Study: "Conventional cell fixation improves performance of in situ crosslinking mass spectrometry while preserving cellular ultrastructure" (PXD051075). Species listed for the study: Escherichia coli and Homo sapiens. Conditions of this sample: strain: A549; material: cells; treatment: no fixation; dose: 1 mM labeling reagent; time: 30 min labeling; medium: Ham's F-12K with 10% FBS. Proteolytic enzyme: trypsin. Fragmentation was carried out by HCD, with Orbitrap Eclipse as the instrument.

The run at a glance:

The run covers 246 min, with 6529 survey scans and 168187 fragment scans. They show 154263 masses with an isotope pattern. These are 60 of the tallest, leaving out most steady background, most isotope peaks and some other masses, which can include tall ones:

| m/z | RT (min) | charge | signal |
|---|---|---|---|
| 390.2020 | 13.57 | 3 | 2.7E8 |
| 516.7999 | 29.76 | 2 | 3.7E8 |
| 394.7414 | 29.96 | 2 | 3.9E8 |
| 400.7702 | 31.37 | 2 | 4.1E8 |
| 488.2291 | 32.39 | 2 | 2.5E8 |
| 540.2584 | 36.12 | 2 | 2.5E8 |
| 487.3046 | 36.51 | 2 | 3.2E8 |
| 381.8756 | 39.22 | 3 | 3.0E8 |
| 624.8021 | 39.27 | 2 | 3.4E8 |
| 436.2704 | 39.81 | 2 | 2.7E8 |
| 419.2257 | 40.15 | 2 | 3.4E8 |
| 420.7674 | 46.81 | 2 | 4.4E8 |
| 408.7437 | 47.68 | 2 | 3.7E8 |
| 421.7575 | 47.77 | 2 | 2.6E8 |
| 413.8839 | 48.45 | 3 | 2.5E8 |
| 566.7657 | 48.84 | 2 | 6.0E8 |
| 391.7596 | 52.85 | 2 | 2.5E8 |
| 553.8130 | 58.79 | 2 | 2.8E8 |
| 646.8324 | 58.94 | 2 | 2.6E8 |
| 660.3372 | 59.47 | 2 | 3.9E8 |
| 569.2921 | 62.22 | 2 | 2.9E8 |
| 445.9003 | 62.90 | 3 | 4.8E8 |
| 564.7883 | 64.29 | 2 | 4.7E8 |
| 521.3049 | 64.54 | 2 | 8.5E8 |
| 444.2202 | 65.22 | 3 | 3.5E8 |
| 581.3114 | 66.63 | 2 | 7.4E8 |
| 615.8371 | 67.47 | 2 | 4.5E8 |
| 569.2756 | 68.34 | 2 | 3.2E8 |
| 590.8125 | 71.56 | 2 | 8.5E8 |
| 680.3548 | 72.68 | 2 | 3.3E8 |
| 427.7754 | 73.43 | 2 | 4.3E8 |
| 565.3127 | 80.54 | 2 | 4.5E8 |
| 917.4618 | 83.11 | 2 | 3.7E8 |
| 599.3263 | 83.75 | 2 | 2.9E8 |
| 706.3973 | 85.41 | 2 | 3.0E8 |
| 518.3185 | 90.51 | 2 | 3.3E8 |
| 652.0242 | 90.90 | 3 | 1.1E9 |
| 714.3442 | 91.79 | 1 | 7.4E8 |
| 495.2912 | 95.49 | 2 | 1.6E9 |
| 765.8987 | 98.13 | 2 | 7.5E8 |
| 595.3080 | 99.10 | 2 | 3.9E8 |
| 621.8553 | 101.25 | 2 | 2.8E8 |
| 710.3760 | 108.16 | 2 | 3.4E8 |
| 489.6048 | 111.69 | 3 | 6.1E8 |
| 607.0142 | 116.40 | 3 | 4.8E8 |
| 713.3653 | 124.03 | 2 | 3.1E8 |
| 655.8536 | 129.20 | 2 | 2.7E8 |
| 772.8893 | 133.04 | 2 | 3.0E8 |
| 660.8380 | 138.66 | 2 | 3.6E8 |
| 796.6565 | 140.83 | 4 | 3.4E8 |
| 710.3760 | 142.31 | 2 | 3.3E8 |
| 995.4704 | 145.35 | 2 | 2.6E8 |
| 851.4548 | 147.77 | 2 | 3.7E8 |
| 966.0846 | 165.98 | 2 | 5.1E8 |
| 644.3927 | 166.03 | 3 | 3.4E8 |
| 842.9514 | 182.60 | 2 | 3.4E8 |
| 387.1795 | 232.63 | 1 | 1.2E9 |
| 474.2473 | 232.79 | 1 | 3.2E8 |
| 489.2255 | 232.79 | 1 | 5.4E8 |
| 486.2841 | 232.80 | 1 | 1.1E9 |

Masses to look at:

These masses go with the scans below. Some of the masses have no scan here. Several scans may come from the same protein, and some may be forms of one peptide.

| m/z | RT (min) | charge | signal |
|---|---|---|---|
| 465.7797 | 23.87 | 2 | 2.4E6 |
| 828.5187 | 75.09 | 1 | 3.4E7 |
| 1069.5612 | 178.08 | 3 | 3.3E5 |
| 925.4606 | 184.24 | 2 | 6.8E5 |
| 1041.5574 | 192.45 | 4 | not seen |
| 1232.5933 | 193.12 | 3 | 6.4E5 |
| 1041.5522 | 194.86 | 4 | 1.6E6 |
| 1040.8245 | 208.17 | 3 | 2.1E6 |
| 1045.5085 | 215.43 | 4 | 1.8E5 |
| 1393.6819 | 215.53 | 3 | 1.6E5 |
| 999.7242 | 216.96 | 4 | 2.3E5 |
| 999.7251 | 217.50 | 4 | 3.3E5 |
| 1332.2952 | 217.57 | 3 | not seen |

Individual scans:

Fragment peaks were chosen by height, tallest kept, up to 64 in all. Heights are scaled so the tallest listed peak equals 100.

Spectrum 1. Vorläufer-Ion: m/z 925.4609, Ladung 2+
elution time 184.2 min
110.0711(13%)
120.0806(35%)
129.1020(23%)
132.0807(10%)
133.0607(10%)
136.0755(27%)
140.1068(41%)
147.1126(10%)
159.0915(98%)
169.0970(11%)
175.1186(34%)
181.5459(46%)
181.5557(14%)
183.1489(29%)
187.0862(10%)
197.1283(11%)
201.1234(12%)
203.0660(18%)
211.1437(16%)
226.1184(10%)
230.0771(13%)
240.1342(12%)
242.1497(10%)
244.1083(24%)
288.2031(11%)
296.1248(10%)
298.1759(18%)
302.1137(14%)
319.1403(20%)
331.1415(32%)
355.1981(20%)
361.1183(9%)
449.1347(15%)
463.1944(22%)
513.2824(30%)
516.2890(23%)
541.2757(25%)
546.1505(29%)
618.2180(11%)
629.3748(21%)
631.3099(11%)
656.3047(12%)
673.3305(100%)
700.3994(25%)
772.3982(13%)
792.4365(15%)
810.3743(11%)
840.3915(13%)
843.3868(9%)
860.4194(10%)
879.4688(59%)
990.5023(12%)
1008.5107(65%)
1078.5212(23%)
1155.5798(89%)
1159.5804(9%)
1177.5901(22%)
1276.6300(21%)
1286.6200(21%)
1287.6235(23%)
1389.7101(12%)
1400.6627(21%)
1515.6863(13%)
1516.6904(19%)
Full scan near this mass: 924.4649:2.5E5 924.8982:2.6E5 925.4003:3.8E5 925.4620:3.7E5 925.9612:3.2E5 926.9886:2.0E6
Fragment ions:
133.0607  y1 +N
319.1403  y2 +W
463.1944  y4 +SG
673.3305  y6 +PI
772.3982  y7 +V
990.5023  y9 +AF
860.4194  b8
1078.5212  b10 +AF
1177.5901  b11 +V
302.1137  y2-NH3
656.3047  y6-NH3
843.3868  b8-NH3
1159.5804  b11-H2O
298.1759  internal PIS
331.1415  internal SGW
355.1981  internal PISG
541.2757  internal PISGW
631.3099  internal PDTVAF
120.0806  F immonium
136.0755  Y immonium
159.0915  W immonium
Rank 1: IGYNPDTVAFVPISGWN
Probability: 90%
Source protein: Elongation factor 1-alpha 1 (EEF1A1, P68104) (or a close relative)

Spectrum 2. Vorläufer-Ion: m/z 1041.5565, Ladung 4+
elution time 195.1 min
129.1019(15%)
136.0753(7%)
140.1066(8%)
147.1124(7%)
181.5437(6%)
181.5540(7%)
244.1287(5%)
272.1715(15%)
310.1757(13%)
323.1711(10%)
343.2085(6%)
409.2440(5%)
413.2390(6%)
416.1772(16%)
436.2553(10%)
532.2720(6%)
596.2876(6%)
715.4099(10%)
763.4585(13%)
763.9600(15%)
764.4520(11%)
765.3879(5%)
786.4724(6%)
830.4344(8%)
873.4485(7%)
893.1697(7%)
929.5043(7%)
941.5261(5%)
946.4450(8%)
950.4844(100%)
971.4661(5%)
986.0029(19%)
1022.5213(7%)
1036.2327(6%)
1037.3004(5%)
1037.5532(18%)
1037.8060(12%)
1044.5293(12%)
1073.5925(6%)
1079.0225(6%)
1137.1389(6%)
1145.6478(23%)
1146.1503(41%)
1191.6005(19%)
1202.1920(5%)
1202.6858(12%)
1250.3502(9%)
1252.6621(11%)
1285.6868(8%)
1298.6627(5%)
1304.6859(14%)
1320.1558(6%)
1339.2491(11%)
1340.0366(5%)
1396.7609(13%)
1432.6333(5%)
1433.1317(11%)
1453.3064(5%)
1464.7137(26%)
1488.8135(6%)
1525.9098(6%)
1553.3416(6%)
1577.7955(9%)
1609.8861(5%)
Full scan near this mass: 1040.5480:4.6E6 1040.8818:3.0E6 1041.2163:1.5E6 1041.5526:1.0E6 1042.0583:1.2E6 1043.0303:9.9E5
Fragment ions:
147.1124  y1 +K
310.1757  y2 +Y
409.2440  y3 +V
763.9600  y12++
1146.1503  y19++
1202.6858  y20++ +L
1339.2491  y22++ +C(cam)I
893.1697  y22+++
1396.7609  y23++ +D
1453.3064  y24++ +L
1488.8135  y25++ +A
1553.3416  y26++ +E
1609.8861  y27++ +L
1073.5925  y27+++
1250.3502  y33+++
244.1287  b2 +KD
129.1019  y1-H2O
1137.1389  y19-H2O++
1252.6621  b24-H2O++
1037.3004  precursor-NH3++++
136.0753  Y immonium
1037.5532  precursor-NH3++++ iso1
1037.8060  precursor-NH3++++ iso2
Rank 1: KDGNASGTTLLEALDC(cam)ILPPTRPTDK(cam)PLRLPLQDVYK
Probability: 30%
Alternative assignments: KDGNASGTTLLEALDC(cam)ILPPTRPTDKPLRLPLQD(cam)VYK - 5%
Too few site-determining ions to place the modification firmly.
Source protein: Elongation factor 1-alpha 1 (EEF1A1, P68104) (or a close relative), if the peptide is right

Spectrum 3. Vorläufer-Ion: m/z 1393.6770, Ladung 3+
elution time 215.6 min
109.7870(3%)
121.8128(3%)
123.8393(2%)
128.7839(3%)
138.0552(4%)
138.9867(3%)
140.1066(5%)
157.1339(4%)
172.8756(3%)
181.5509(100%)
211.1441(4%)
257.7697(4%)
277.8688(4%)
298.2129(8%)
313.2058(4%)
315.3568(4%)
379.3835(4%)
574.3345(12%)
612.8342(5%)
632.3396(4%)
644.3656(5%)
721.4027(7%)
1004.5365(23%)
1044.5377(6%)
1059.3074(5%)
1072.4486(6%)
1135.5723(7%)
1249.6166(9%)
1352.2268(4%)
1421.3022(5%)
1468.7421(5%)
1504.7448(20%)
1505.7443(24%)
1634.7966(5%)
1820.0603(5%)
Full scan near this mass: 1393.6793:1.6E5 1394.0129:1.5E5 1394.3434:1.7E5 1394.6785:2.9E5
Fragment ions:
574.3345  y4
721.4027  y5 +F
1004.5365  y7 +PW
1135.5723  y8 +M
1249.6166  y9 +N
1504.7448  y12 +PSA
298.2129  b2 +K(prop)I
632.3396  b5 +GYN
1044.5377  b9
157.1339  a1
1505.7443  y12 iso1
Rank 1: K(prop)IGYNPDTVAFVPISGWNGDNMLEPSANMPWFK(prop)GWK
Probability: 30%
Alternative assignments: (prop)-KIGYNPDTVAFVPISGWNGDNMLEPSANMPWFK(prop)GWK - 10%
Too few site-determining ions to place the modification firmly.
Source protein: Elongation factor 1-alpha 1 (EEF1A1, P68104) (or a close relative), if the peptide is right

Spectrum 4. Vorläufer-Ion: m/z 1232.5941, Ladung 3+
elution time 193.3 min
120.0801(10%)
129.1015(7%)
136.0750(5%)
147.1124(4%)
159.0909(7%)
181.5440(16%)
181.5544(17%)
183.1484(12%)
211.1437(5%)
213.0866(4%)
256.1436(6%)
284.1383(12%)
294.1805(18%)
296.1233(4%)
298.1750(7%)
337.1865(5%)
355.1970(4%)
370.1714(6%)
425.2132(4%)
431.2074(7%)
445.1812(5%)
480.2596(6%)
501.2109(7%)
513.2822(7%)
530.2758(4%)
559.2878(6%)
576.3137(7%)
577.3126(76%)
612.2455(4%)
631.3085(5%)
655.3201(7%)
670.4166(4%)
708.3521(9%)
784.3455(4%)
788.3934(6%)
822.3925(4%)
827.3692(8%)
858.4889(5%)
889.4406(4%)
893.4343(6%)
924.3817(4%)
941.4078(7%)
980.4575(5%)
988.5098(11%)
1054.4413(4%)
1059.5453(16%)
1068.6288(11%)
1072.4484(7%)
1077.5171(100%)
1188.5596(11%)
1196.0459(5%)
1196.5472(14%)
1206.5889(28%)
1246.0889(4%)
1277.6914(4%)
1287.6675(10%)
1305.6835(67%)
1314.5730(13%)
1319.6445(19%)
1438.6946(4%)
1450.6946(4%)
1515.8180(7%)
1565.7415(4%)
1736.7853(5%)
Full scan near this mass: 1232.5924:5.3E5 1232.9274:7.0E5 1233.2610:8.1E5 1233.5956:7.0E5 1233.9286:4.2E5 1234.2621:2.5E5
Fragment ions:
147.1124  y1 +K
294.1805  y2 +F
480.2596  y3 +W
577.3126  y4 +P
708.3521  y5 +M
822.3925  y6 +N
893.4343  y7 +A
980.4575  y8 +S
1077.5171  y9 +P
1319.6445  y11 +LE
1450.6946  y12 +M
1736.7853  y15 +GDN
1196.0459  y21++
576.3137  b5
337.1865  b6++ +P
788.3934  b7 +D
889.4406  b8 +T
988.5098  b9 +V
1059.5453  b10 +A
530.2758  b10++
1305.6835  b12 +FV
1515.8180  b14 +PI
129.1015  y1-H2O
1188.5596  y10-H2O
559.2878  b5-NH3
1287.6675  b12-H2O
1277.6914  a12
183.1484  internal PI-CO
211.1437  internal PI
213.0866  internal PD
256.1436  internal PW-CO
284.1383  internal PW
298.1750  internal PIS
355.1970  internal PISG
370.1714  internal PSAN
431.2074  internal PWF
445.1812  internal SGWN
501.2109  internal PSANM
631.3085  internal PDTVAF
655.3201  internal PISGWN
120.0801  F immonium
136.0750  Y immonium
159.0909  W immonium
1196.5472  y21++ iso1
Rank 1: KIGYNPDTVAFVPISGWNGDNMLEPSANMPWFK
Probability: 99%
Source protein: Elongation factor 1-alpha 1 (EEF1A1, P68104) (or a close relative)

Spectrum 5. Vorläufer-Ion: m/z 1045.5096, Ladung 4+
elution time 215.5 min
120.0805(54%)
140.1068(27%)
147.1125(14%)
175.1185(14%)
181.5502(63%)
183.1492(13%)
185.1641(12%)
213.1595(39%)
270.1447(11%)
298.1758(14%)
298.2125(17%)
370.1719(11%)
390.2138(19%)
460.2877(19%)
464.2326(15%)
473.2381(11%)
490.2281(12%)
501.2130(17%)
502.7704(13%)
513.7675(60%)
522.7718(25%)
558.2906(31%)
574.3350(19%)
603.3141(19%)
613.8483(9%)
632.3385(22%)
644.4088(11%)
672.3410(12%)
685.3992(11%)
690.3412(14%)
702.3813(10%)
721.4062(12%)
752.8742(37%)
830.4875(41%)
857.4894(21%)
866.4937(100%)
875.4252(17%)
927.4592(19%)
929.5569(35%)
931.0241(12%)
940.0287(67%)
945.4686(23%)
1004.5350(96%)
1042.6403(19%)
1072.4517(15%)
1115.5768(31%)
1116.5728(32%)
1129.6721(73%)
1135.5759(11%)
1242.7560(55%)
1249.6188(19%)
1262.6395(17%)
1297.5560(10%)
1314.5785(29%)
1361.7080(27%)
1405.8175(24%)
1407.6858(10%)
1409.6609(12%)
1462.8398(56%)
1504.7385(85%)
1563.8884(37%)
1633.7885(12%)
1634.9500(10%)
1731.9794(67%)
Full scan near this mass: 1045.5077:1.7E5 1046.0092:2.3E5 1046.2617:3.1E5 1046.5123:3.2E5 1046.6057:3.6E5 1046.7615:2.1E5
Fragment ions:
147.1125  y1 +K
390.2138  y3 +GW
574.3350  y4 +K(prop)
721.4062  y5 +F
1004.5350  y7 +PW
502.7704  y7++
1135.5759  y8 +M
1249.6188  y9 +N
1407.6858  y11 +SA
1504.7385  y12 +P
752.8742  y12++
1633.7885  y13 +E
1409.6609  y24++
298.2125  b2 +K(prop)I
632.3385  b5 +GYN
945.4686  b8 +PDT
473.2381  b8++
522.7718  b9++ +V
1115.5768  b10 +A
558.2906  b10++
1262.6395  b11 +F
1361.7080  b12 +V
927.4592  b8-H2O
464.2326  b8-H2O++
513.7675  b9-H2O++
298.1758  internal PIS
370.1719  internal PSAN
501.2130  internal PSANM
120.0805  F immonium
1116.5728  b10 iso1
Rank 1: K(prop)IGYNPDTVAFVPISGWNGDNMLEPSANMPWFK(prop)GWK
Probability: 35%
Alternative assignments: (prop)-KIGYNPDTVAFVPISGWNGDNMLEPSANMPWFK(prop)GWK - 5%
Too few site-determining ions to place the modification firmly.
Source protein: Elongation factor 1-alpha 1 (EEF1A1, P68104) (or a close relative), if the peptide is right

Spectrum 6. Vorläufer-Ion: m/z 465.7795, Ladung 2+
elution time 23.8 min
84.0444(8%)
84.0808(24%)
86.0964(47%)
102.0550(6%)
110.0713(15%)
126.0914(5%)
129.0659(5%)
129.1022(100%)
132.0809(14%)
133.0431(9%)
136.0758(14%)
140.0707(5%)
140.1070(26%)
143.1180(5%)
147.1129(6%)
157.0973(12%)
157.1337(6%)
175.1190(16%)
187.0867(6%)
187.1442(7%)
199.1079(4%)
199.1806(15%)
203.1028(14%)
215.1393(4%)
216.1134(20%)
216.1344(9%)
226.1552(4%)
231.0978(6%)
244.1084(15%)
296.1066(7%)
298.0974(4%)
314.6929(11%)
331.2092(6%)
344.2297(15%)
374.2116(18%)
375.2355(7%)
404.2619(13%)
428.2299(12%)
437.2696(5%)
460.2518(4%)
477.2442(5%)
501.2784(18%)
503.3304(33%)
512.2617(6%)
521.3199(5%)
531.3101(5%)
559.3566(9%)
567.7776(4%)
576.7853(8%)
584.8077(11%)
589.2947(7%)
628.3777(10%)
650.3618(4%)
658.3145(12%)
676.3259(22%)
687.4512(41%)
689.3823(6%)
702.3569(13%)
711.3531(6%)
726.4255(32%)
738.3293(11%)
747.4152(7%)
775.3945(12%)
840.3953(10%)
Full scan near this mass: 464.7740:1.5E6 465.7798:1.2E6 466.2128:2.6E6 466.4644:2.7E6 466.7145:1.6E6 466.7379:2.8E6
Fragment ions:
147.1129  y1 +K
404.2619  y3 +TR
503.3304  y4 +V
687.4512  y5 +K(prop)
344.2297  y5++
437.2696  y6++ +W
244.1084  b2 +GW
428.2299  b3 +K(prop)
129.1022  y1-H2O
216.1134  a2
84.0808  K-NH3 immonium
Rank 1: GWK(prop)VTRK
Probability: 90%
Source protein: Elongation factor 1-alpha 1 (EEF1A1, P68104) (or a close relative)

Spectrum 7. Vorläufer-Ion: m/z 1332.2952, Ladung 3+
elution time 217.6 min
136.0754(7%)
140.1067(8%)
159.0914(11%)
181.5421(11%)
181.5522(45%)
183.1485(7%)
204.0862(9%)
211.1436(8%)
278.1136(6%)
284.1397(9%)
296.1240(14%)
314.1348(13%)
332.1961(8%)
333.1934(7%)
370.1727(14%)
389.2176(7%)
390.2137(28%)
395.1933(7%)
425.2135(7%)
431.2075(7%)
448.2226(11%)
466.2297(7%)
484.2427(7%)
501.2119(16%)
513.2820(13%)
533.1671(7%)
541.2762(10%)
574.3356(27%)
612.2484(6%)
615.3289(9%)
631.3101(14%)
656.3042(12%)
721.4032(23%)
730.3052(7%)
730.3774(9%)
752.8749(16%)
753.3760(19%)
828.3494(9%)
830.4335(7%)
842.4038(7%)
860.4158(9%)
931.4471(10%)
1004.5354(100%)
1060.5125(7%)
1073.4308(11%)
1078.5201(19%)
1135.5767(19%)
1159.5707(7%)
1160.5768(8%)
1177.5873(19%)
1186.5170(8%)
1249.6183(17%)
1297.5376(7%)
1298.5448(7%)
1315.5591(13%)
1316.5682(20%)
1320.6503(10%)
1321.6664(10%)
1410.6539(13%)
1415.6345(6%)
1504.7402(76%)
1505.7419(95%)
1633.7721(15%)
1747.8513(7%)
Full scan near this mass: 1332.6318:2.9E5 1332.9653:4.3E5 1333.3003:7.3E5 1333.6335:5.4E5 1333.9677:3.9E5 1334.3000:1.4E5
Fragment ions:
333.1934  y2 +WK
390.2137  y3 +G
574.3356  y4 +K(prop)
721.4032  y5 +F
1004.5354  y7 +PW
1135.5767  y8 +M
1249.6183  y9 +N
1320.6503  y10 +A
1504.7402  y12 +PS
752.8749  y12++
1633.7721  y13 +E
448.2226  b4
860.4158  b8
931.4471  b9 +A
1078.5201  b10 +F
1177.5873  b11 +V
842.4038  b8-H2O
1060.5125  b10-H2O
1159.5707  b11-H2O
183.1485  internal PI-CO
211.1436  internal PI
278.1136  internal YN
284.1397  internal PW
296.1240  internal PDT-H2O
314.1348  internal PDT
332.1961  internal FK(prop)
370.1727  internal PSAN
389.2176  internal FK(prop)G
431.2075  internal PWF
484.2427  internal PDTVA
501.2119  internal PSANM
541.2762  internal PISGW
615.3289  internal PWFK(prop)
631.3101  internal PDTVAF
136.0754  Y immonium
159.0914  W immonium
753.3760  y12++ iso1
1160.5768  b11-H2O iso1
1505.7419  y12 iso1
Rank 1: IGYNPDTVAFVPISGWNGDNMLEPSANMPWFK(prop)GWK
Probability: 40%
Source protein: Elongation factor 1-alpha 1 (EEF1A1, P68104) (or a close relative), if the peptide is right

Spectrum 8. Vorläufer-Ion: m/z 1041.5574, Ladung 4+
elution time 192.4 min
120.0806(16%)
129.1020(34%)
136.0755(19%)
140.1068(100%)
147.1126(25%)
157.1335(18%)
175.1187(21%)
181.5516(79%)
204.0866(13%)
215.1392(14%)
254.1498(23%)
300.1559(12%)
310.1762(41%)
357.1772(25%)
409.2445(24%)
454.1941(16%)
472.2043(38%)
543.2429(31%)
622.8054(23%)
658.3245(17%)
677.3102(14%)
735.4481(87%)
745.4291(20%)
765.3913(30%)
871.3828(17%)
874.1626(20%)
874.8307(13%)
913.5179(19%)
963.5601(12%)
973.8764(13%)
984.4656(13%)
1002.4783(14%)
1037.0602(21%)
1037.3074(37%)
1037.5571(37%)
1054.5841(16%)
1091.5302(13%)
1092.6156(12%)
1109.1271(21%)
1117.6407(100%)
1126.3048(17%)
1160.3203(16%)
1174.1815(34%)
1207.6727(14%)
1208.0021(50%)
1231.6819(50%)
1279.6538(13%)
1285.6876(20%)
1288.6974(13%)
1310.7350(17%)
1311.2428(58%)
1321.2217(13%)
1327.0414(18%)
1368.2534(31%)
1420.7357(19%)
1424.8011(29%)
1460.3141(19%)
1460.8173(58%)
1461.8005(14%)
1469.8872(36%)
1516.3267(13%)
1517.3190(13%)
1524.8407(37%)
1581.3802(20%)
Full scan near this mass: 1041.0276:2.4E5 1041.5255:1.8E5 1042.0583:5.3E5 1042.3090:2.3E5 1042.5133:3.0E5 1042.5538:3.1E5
Fragment ions:
147.1126  y1 +K
310.1762  y2 +Y
409.2445  y3 +V
1469.8872  y12
735.4481  y12++
1117.6407  y19++
745.4291  y19+++
1174.1815  y20++ +L
1310.7350  y22++ +C(cam)I
874.1626  y22+++
1368.2534  y23++ +D
1424.8011  y24++ +L
1460.3141  y25++ +A
973.8764  y25+++
1524.8407  y26++ +E
1581.3802  y27++ +L
1054.5841  y27+++
1207.6727  y32+++
1002.4783  b10
622.8054  b12++ +LE
658.3245  b13++ +A
129.1020  y1-H2O
1109.1271  y19-NH3++
1516.3267  y26-NH3++
871.3828  b9-H2O
984.4656  b10-H2O
1037.0602  precursor-H2O++++
1037.3074  precursor-NH3++++
215.1392  internal TL
300.1559  internal ALD
357.1772  internal LQD
136.0755  Y immonium
1037.5571  precursor-NH3++++ iso1
1208.0021  y32+++ iso1
1460.8173  y25++ iso1
Rank 1: K(cam)DGNASGTTLLEALDC(cam)ILPPTRPTDKPLRLPLQDVYK
Probability: 25%
Alternative assignments: KD(cam)GNASGTTLLEALDC(cam)ILPPTRPTDKPLRLPLQDVYK - 10%
Too few site-determining ions to place the modification firmly.
Source protein: Elongation factor 1-alpha 1 (EEF1A1, P68104) (or a close relative), if the peptide is right

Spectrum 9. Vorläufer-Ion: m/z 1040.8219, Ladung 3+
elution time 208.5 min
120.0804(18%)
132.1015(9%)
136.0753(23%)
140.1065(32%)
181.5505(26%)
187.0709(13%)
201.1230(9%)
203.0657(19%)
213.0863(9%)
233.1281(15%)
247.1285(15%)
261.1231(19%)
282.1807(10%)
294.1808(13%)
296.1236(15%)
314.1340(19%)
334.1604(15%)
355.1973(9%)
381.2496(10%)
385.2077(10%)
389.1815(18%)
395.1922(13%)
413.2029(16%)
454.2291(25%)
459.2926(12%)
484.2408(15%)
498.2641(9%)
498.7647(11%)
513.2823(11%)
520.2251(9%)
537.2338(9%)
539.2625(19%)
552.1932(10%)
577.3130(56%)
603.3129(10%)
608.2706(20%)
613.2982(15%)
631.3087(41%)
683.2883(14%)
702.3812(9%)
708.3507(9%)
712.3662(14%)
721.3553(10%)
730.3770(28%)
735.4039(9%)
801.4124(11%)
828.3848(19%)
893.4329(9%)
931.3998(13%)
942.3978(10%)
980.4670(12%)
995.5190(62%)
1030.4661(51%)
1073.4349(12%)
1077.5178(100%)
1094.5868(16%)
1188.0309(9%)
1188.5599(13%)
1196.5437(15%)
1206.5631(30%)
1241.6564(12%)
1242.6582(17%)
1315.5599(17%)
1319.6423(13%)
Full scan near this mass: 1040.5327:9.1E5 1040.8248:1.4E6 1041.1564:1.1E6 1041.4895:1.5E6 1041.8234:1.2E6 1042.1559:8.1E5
Compared with scan 4, this peptide measures about 575.32 Da lighter. Shared peaks include scan 4's y2, y4, y5, y7, y8, y9 and y11. Moved by the same mass: scan 4's b9 to 413.2029 (b4 here), b10 to 484.2408 (b5 here), b12 to 730.3770 (b7 here).
Fragment ions:
294.1808  y2 +FK
577.3130  y4 +PW
708.3507  y5 +M
893.4329  y7 +AN
980.4670  y8 +S
1077.5178  y9 +P
539.2625  y9++
1206.5631  y10 +E
1319.6423  y11 +L
213.0863  b2 +PD
314.1340  b3 +T
413.2029  b4 +V
484.2408  b5 +A
631.3087  b6 +F
730.3770  b7 +V
1188.5599  y10-H2O
296.1236  b3-H2O
395.1922  b4-H2O
613.2982  b6-H2O
712.3662  b7-H2O
385.2077  a4
603.3129  a6
702.3812  a7
201.1230  internal TV
355.1973  internal PISG
120.0804  F immonium
Rank 1: PDTVAFVPISGWNGDNMLEPSANMPWFK
Probability: 99%
Source protein: Elongation factor 1-alpha 1 (EEF1A1, P68104) (or a close relative)

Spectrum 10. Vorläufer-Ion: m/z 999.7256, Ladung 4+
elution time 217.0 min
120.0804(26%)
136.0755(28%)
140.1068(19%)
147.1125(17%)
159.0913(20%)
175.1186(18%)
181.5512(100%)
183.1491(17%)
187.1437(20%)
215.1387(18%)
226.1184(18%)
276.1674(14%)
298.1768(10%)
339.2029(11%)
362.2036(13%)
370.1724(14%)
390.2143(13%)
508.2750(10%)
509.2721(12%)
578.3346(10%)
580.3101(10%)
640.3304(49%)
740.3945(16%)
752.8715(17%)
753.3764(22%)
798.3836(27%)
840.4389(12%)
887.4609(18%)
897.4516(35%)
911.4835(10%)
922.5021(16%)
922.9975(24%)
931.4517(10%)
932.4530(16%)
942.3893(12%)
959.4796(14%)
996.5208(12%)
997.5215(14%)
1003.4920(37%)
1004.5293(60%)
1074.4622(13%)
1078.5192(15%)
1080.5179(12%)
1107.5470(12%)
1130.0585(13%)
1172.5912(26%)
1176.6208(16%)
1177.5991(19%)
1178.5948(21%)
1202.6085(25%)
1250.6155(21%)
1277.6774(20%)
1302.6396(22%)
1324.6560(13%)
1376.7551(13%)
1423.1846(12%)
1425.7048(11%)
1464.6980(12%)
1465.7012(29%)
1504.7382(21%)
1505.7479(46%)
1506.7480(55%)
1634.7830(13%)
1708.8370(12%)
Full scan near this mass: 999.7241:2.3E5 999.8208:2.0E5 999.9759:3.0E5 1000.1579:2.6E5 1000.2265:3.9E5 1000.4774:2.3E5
Fragment ions:
147.1125  y1 +K
390.2143  y3 +GW
1250.6155  y9
1505.7479  y12 +PSA
753.3764  y12++
1634.7830  y13 +E
931.4517  b9
1078.5192  b10 +F
1177.5991  b11 +V
120.0804  F immonium
136.0755  Y immonium
159.0913  W immonium
1178.5948  b11 iso1
1506.7480  y12 iso1
Rank 1: IGYNPDTVAFVPISGWNGDNMLEPSANMPWFK(cam)GWK
Probability: 30%
Alternative assignments: IGYNPDTVAFVPISGWNGDNMLEPSANM(cam)PWFKGWK - 5%
Too few site-determining ions to place the modification firmly.
Source protein: Elongation factor 1-alpha 1 (EEF1A1, P68104) (or a close relative), if the peptide is right

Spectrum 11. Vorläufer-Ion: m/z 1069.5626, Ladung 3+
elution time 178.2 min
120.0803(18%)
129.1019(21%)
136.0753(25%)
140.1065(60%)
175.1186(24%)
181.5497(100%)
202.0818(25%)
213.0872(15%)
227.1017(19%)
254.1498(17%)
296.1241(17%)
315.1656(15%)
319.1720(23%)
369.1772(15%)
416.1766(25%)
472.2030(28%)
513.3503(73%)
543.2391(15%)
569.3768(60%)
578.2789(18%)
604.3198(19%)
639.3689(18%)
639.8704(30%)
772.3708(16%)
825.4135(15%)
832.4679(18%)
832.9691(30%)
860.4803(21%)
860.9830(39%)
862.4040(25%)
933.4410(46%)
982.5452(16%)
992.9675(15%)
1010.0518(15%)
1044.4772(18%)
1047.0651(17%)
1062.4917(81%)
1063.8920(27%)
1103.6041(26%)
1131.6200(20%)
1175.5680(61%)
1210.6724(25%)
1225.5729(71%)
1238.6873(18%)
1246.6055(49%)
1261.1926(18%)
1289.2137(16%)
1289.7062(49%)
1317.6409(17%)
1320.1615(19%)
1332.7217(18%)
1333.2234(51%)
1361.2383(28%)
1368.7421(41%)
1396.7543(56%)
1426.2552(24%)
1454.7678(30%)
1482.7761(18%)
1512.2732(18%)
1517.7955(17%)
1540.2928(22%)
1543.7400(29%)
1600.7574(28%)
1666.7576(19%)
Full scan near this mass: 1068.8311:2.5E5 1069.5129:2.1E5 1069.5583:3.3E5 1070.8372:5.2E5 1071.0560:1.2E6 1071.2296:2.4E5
Fragment ions:
175.1186  y1 +R
513.3503  y4 +KPL
639.3689  y11++
832.4679  y14++ +C(cam)IL
1131.6200  y19++
1238.6873  y21++ +TL
1289.2137  y22++ +T
1361.2383  y24++ +SG
1396.7543  y25++ +A
1543.7400  b15
772.3708  b15++
227.1017  b2-NH3
1063.8920  precursor-NH3+++
832.9691  y14++ iso1
Rank 1: KDGNASGTTLLEALD(cam)C(cam)ILPPTRPTDKPLR
Probability: 25%
Alternative assignments: KDGNASGTTLLE(cam)ALDC(cam)ILPPTRPTDKPLR - 15%
Too few site-determining ions to place the modification firmly.
Source protein: Elongation factor 1-alpha 1 (EEF1A1, P68104) (or a close relative), if the peptide is right

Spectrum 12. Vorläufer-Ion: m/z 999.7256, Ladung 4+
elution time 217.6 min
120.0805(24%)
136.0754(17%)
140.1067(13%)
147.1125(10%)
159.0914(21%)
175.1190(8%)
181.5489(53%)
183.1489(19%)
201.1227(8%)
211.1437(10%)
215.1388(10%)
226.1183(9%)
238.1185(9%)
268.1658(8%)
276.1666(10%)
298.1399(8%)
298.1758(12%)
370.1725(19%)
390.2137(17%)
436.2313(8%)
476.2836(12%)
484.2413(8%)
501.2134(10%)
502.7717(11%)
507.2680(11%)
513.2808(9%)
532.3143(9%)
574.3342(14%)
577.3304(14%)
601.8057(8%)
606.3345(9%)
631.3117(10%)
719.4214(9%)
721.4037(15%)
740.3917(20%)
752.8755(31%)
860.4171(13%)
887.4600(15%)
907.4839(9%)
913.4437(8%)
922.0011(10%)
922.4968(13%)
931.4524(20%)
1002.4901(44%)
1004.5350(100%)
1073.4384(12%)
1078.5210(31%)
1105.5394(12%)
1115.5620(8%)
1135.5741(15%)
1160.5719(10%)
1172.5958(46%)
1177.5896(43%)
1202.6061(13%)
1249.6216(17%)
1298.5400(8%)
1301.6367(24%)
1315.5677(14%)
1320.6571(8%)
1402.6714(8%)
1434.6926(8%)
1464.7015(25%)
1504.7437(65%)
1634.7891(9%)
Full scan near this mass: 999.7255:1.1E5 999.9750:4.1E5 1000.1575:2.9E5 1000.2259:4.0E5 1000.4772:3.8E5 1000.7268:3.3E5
Fragment ions:
147.1125  y1 +K
390.2137  y3 +GW
574.3342  y4 +K(prop)
721.4037  y5 +F
907.4839  y6 +W
1004.5350  y7 +P
502.7717  y7++
1135.5741  y8 +M
1249.6216  y9 +N
1320.6571  y10 +A
1504.7437  y12 +PS
752.8755  y12++
860.4171  b8
931.4524  b9 +A
1078.5210  b10 +F
1177.5896  b11 +V
913.4437  b9-H2O
1160.5719  b11-NH3
183.1489  internal PI-CO
201.1227  internal TV
211.1437  internal PI
298.1758  internal PIS
370.1725  internal PSAN
484.2413  internal PDTVA
501.2134  internal PSANM
631.3117  internal PDTVAF
120.0805  F immonium
136.0754  Y immonium
159.0914  W immonium
Rank 1: IGYNPDTVAFVPISGWN(deam)GDNMLEPSANMPWFK(prop)GWK
Probability: 30%
Alternative assignments: IGYNPDTVAFVPISGWNGDN(deam)MLEPSANMPWFK(prop)GWK - 5%
Source protein: Elongation factor 1-alpha 1 (EEF1A1, P68104) (or a close relative), if the peptide is right

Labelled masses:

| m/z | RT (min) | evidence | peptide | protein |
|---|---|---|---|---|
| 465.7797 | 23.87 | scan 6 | GWK(prop)VTRK | EEF1A1 (or a close relative) |
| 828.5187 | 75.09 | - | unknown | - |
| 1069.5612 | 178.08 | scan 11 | KDGNASGTTLLEALD(cam)C(cam)ILPPTRPTDKPLR (only a guess) | EEF1A1 (or a close relative), if the peptide is right |
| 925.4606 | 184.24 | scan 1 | IGYNPDTVAFVPISGWN | EEF1A1 (or a close relative) |
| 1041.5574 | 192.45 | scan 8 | K(cam)DGNASGTTLLEALDC(cam)ILPPTRPTDKPLRLPLQDVYK (only a guess) | EEF1A1 (or a close relative), if the peptide is right |
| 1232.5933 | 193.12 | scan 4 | KIGYNPDTVAFVPISGWNGDNMLEPSANMPWFK | EEF1A1 (or a close relative) |
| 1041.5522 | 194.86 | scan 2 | KDGNASGTTLLEALDC(cam)ILPPTRPTDK(cam)PLRLPLQDVYK (only a guess) | EEF1A1 (or a close relative), if the peptide is right |
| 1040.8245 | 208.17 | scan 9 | PDTVAFVPISGWNGDNMLEPSANMPWFK | EEF1A1 (or a close relative) |
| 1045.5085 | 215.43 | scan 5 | K(prop)IGYNPDTVAFVPISGWNGDNMLEPSANMPWFK(prop)GWK (only a guess) | EEF1A1 (or a close relative), if the peptide is right |
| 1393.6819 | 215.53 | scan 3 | K(prop)IGYNPDTVAFVPISGWNGDNMLEPSANMPWFK(prop)GWK (only a guess) | EEF1A1 (or a close relative), if the peptide is right |
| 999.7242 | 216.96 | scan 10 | IGYNPDTVAFVPISGWNGDNMLEPSANMPWFK(cam)GWK (only a guess) | EEF1A1 (or a close relative), if the peptide is right |
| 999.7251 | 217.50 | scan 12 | IGYNPDTVAFVPISGWN(deam)GDNMLEPSANMPWFK(prop)GWK (only a guess) | EEF1A1 (or a close relative), if the peptide is right |
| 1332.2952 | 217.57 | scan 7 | IGYNPDTVAFVPISGWNGDNMLEPSANMPWFK(prop)GWK (only a guess) | EEF1A1 (or a close relative), if the peptide is right |

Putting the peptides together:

- Scans 1, 4, 6 and 9: 4 peptides of Elongation factor 1-alpha 1 (EEF1A1, P68104). These scans cover residues 180-219 of its 462 residues. Each could also come from a close relative. Scans 2, 3, 5, 7, 8, 10, 11 and 12 may belong here too.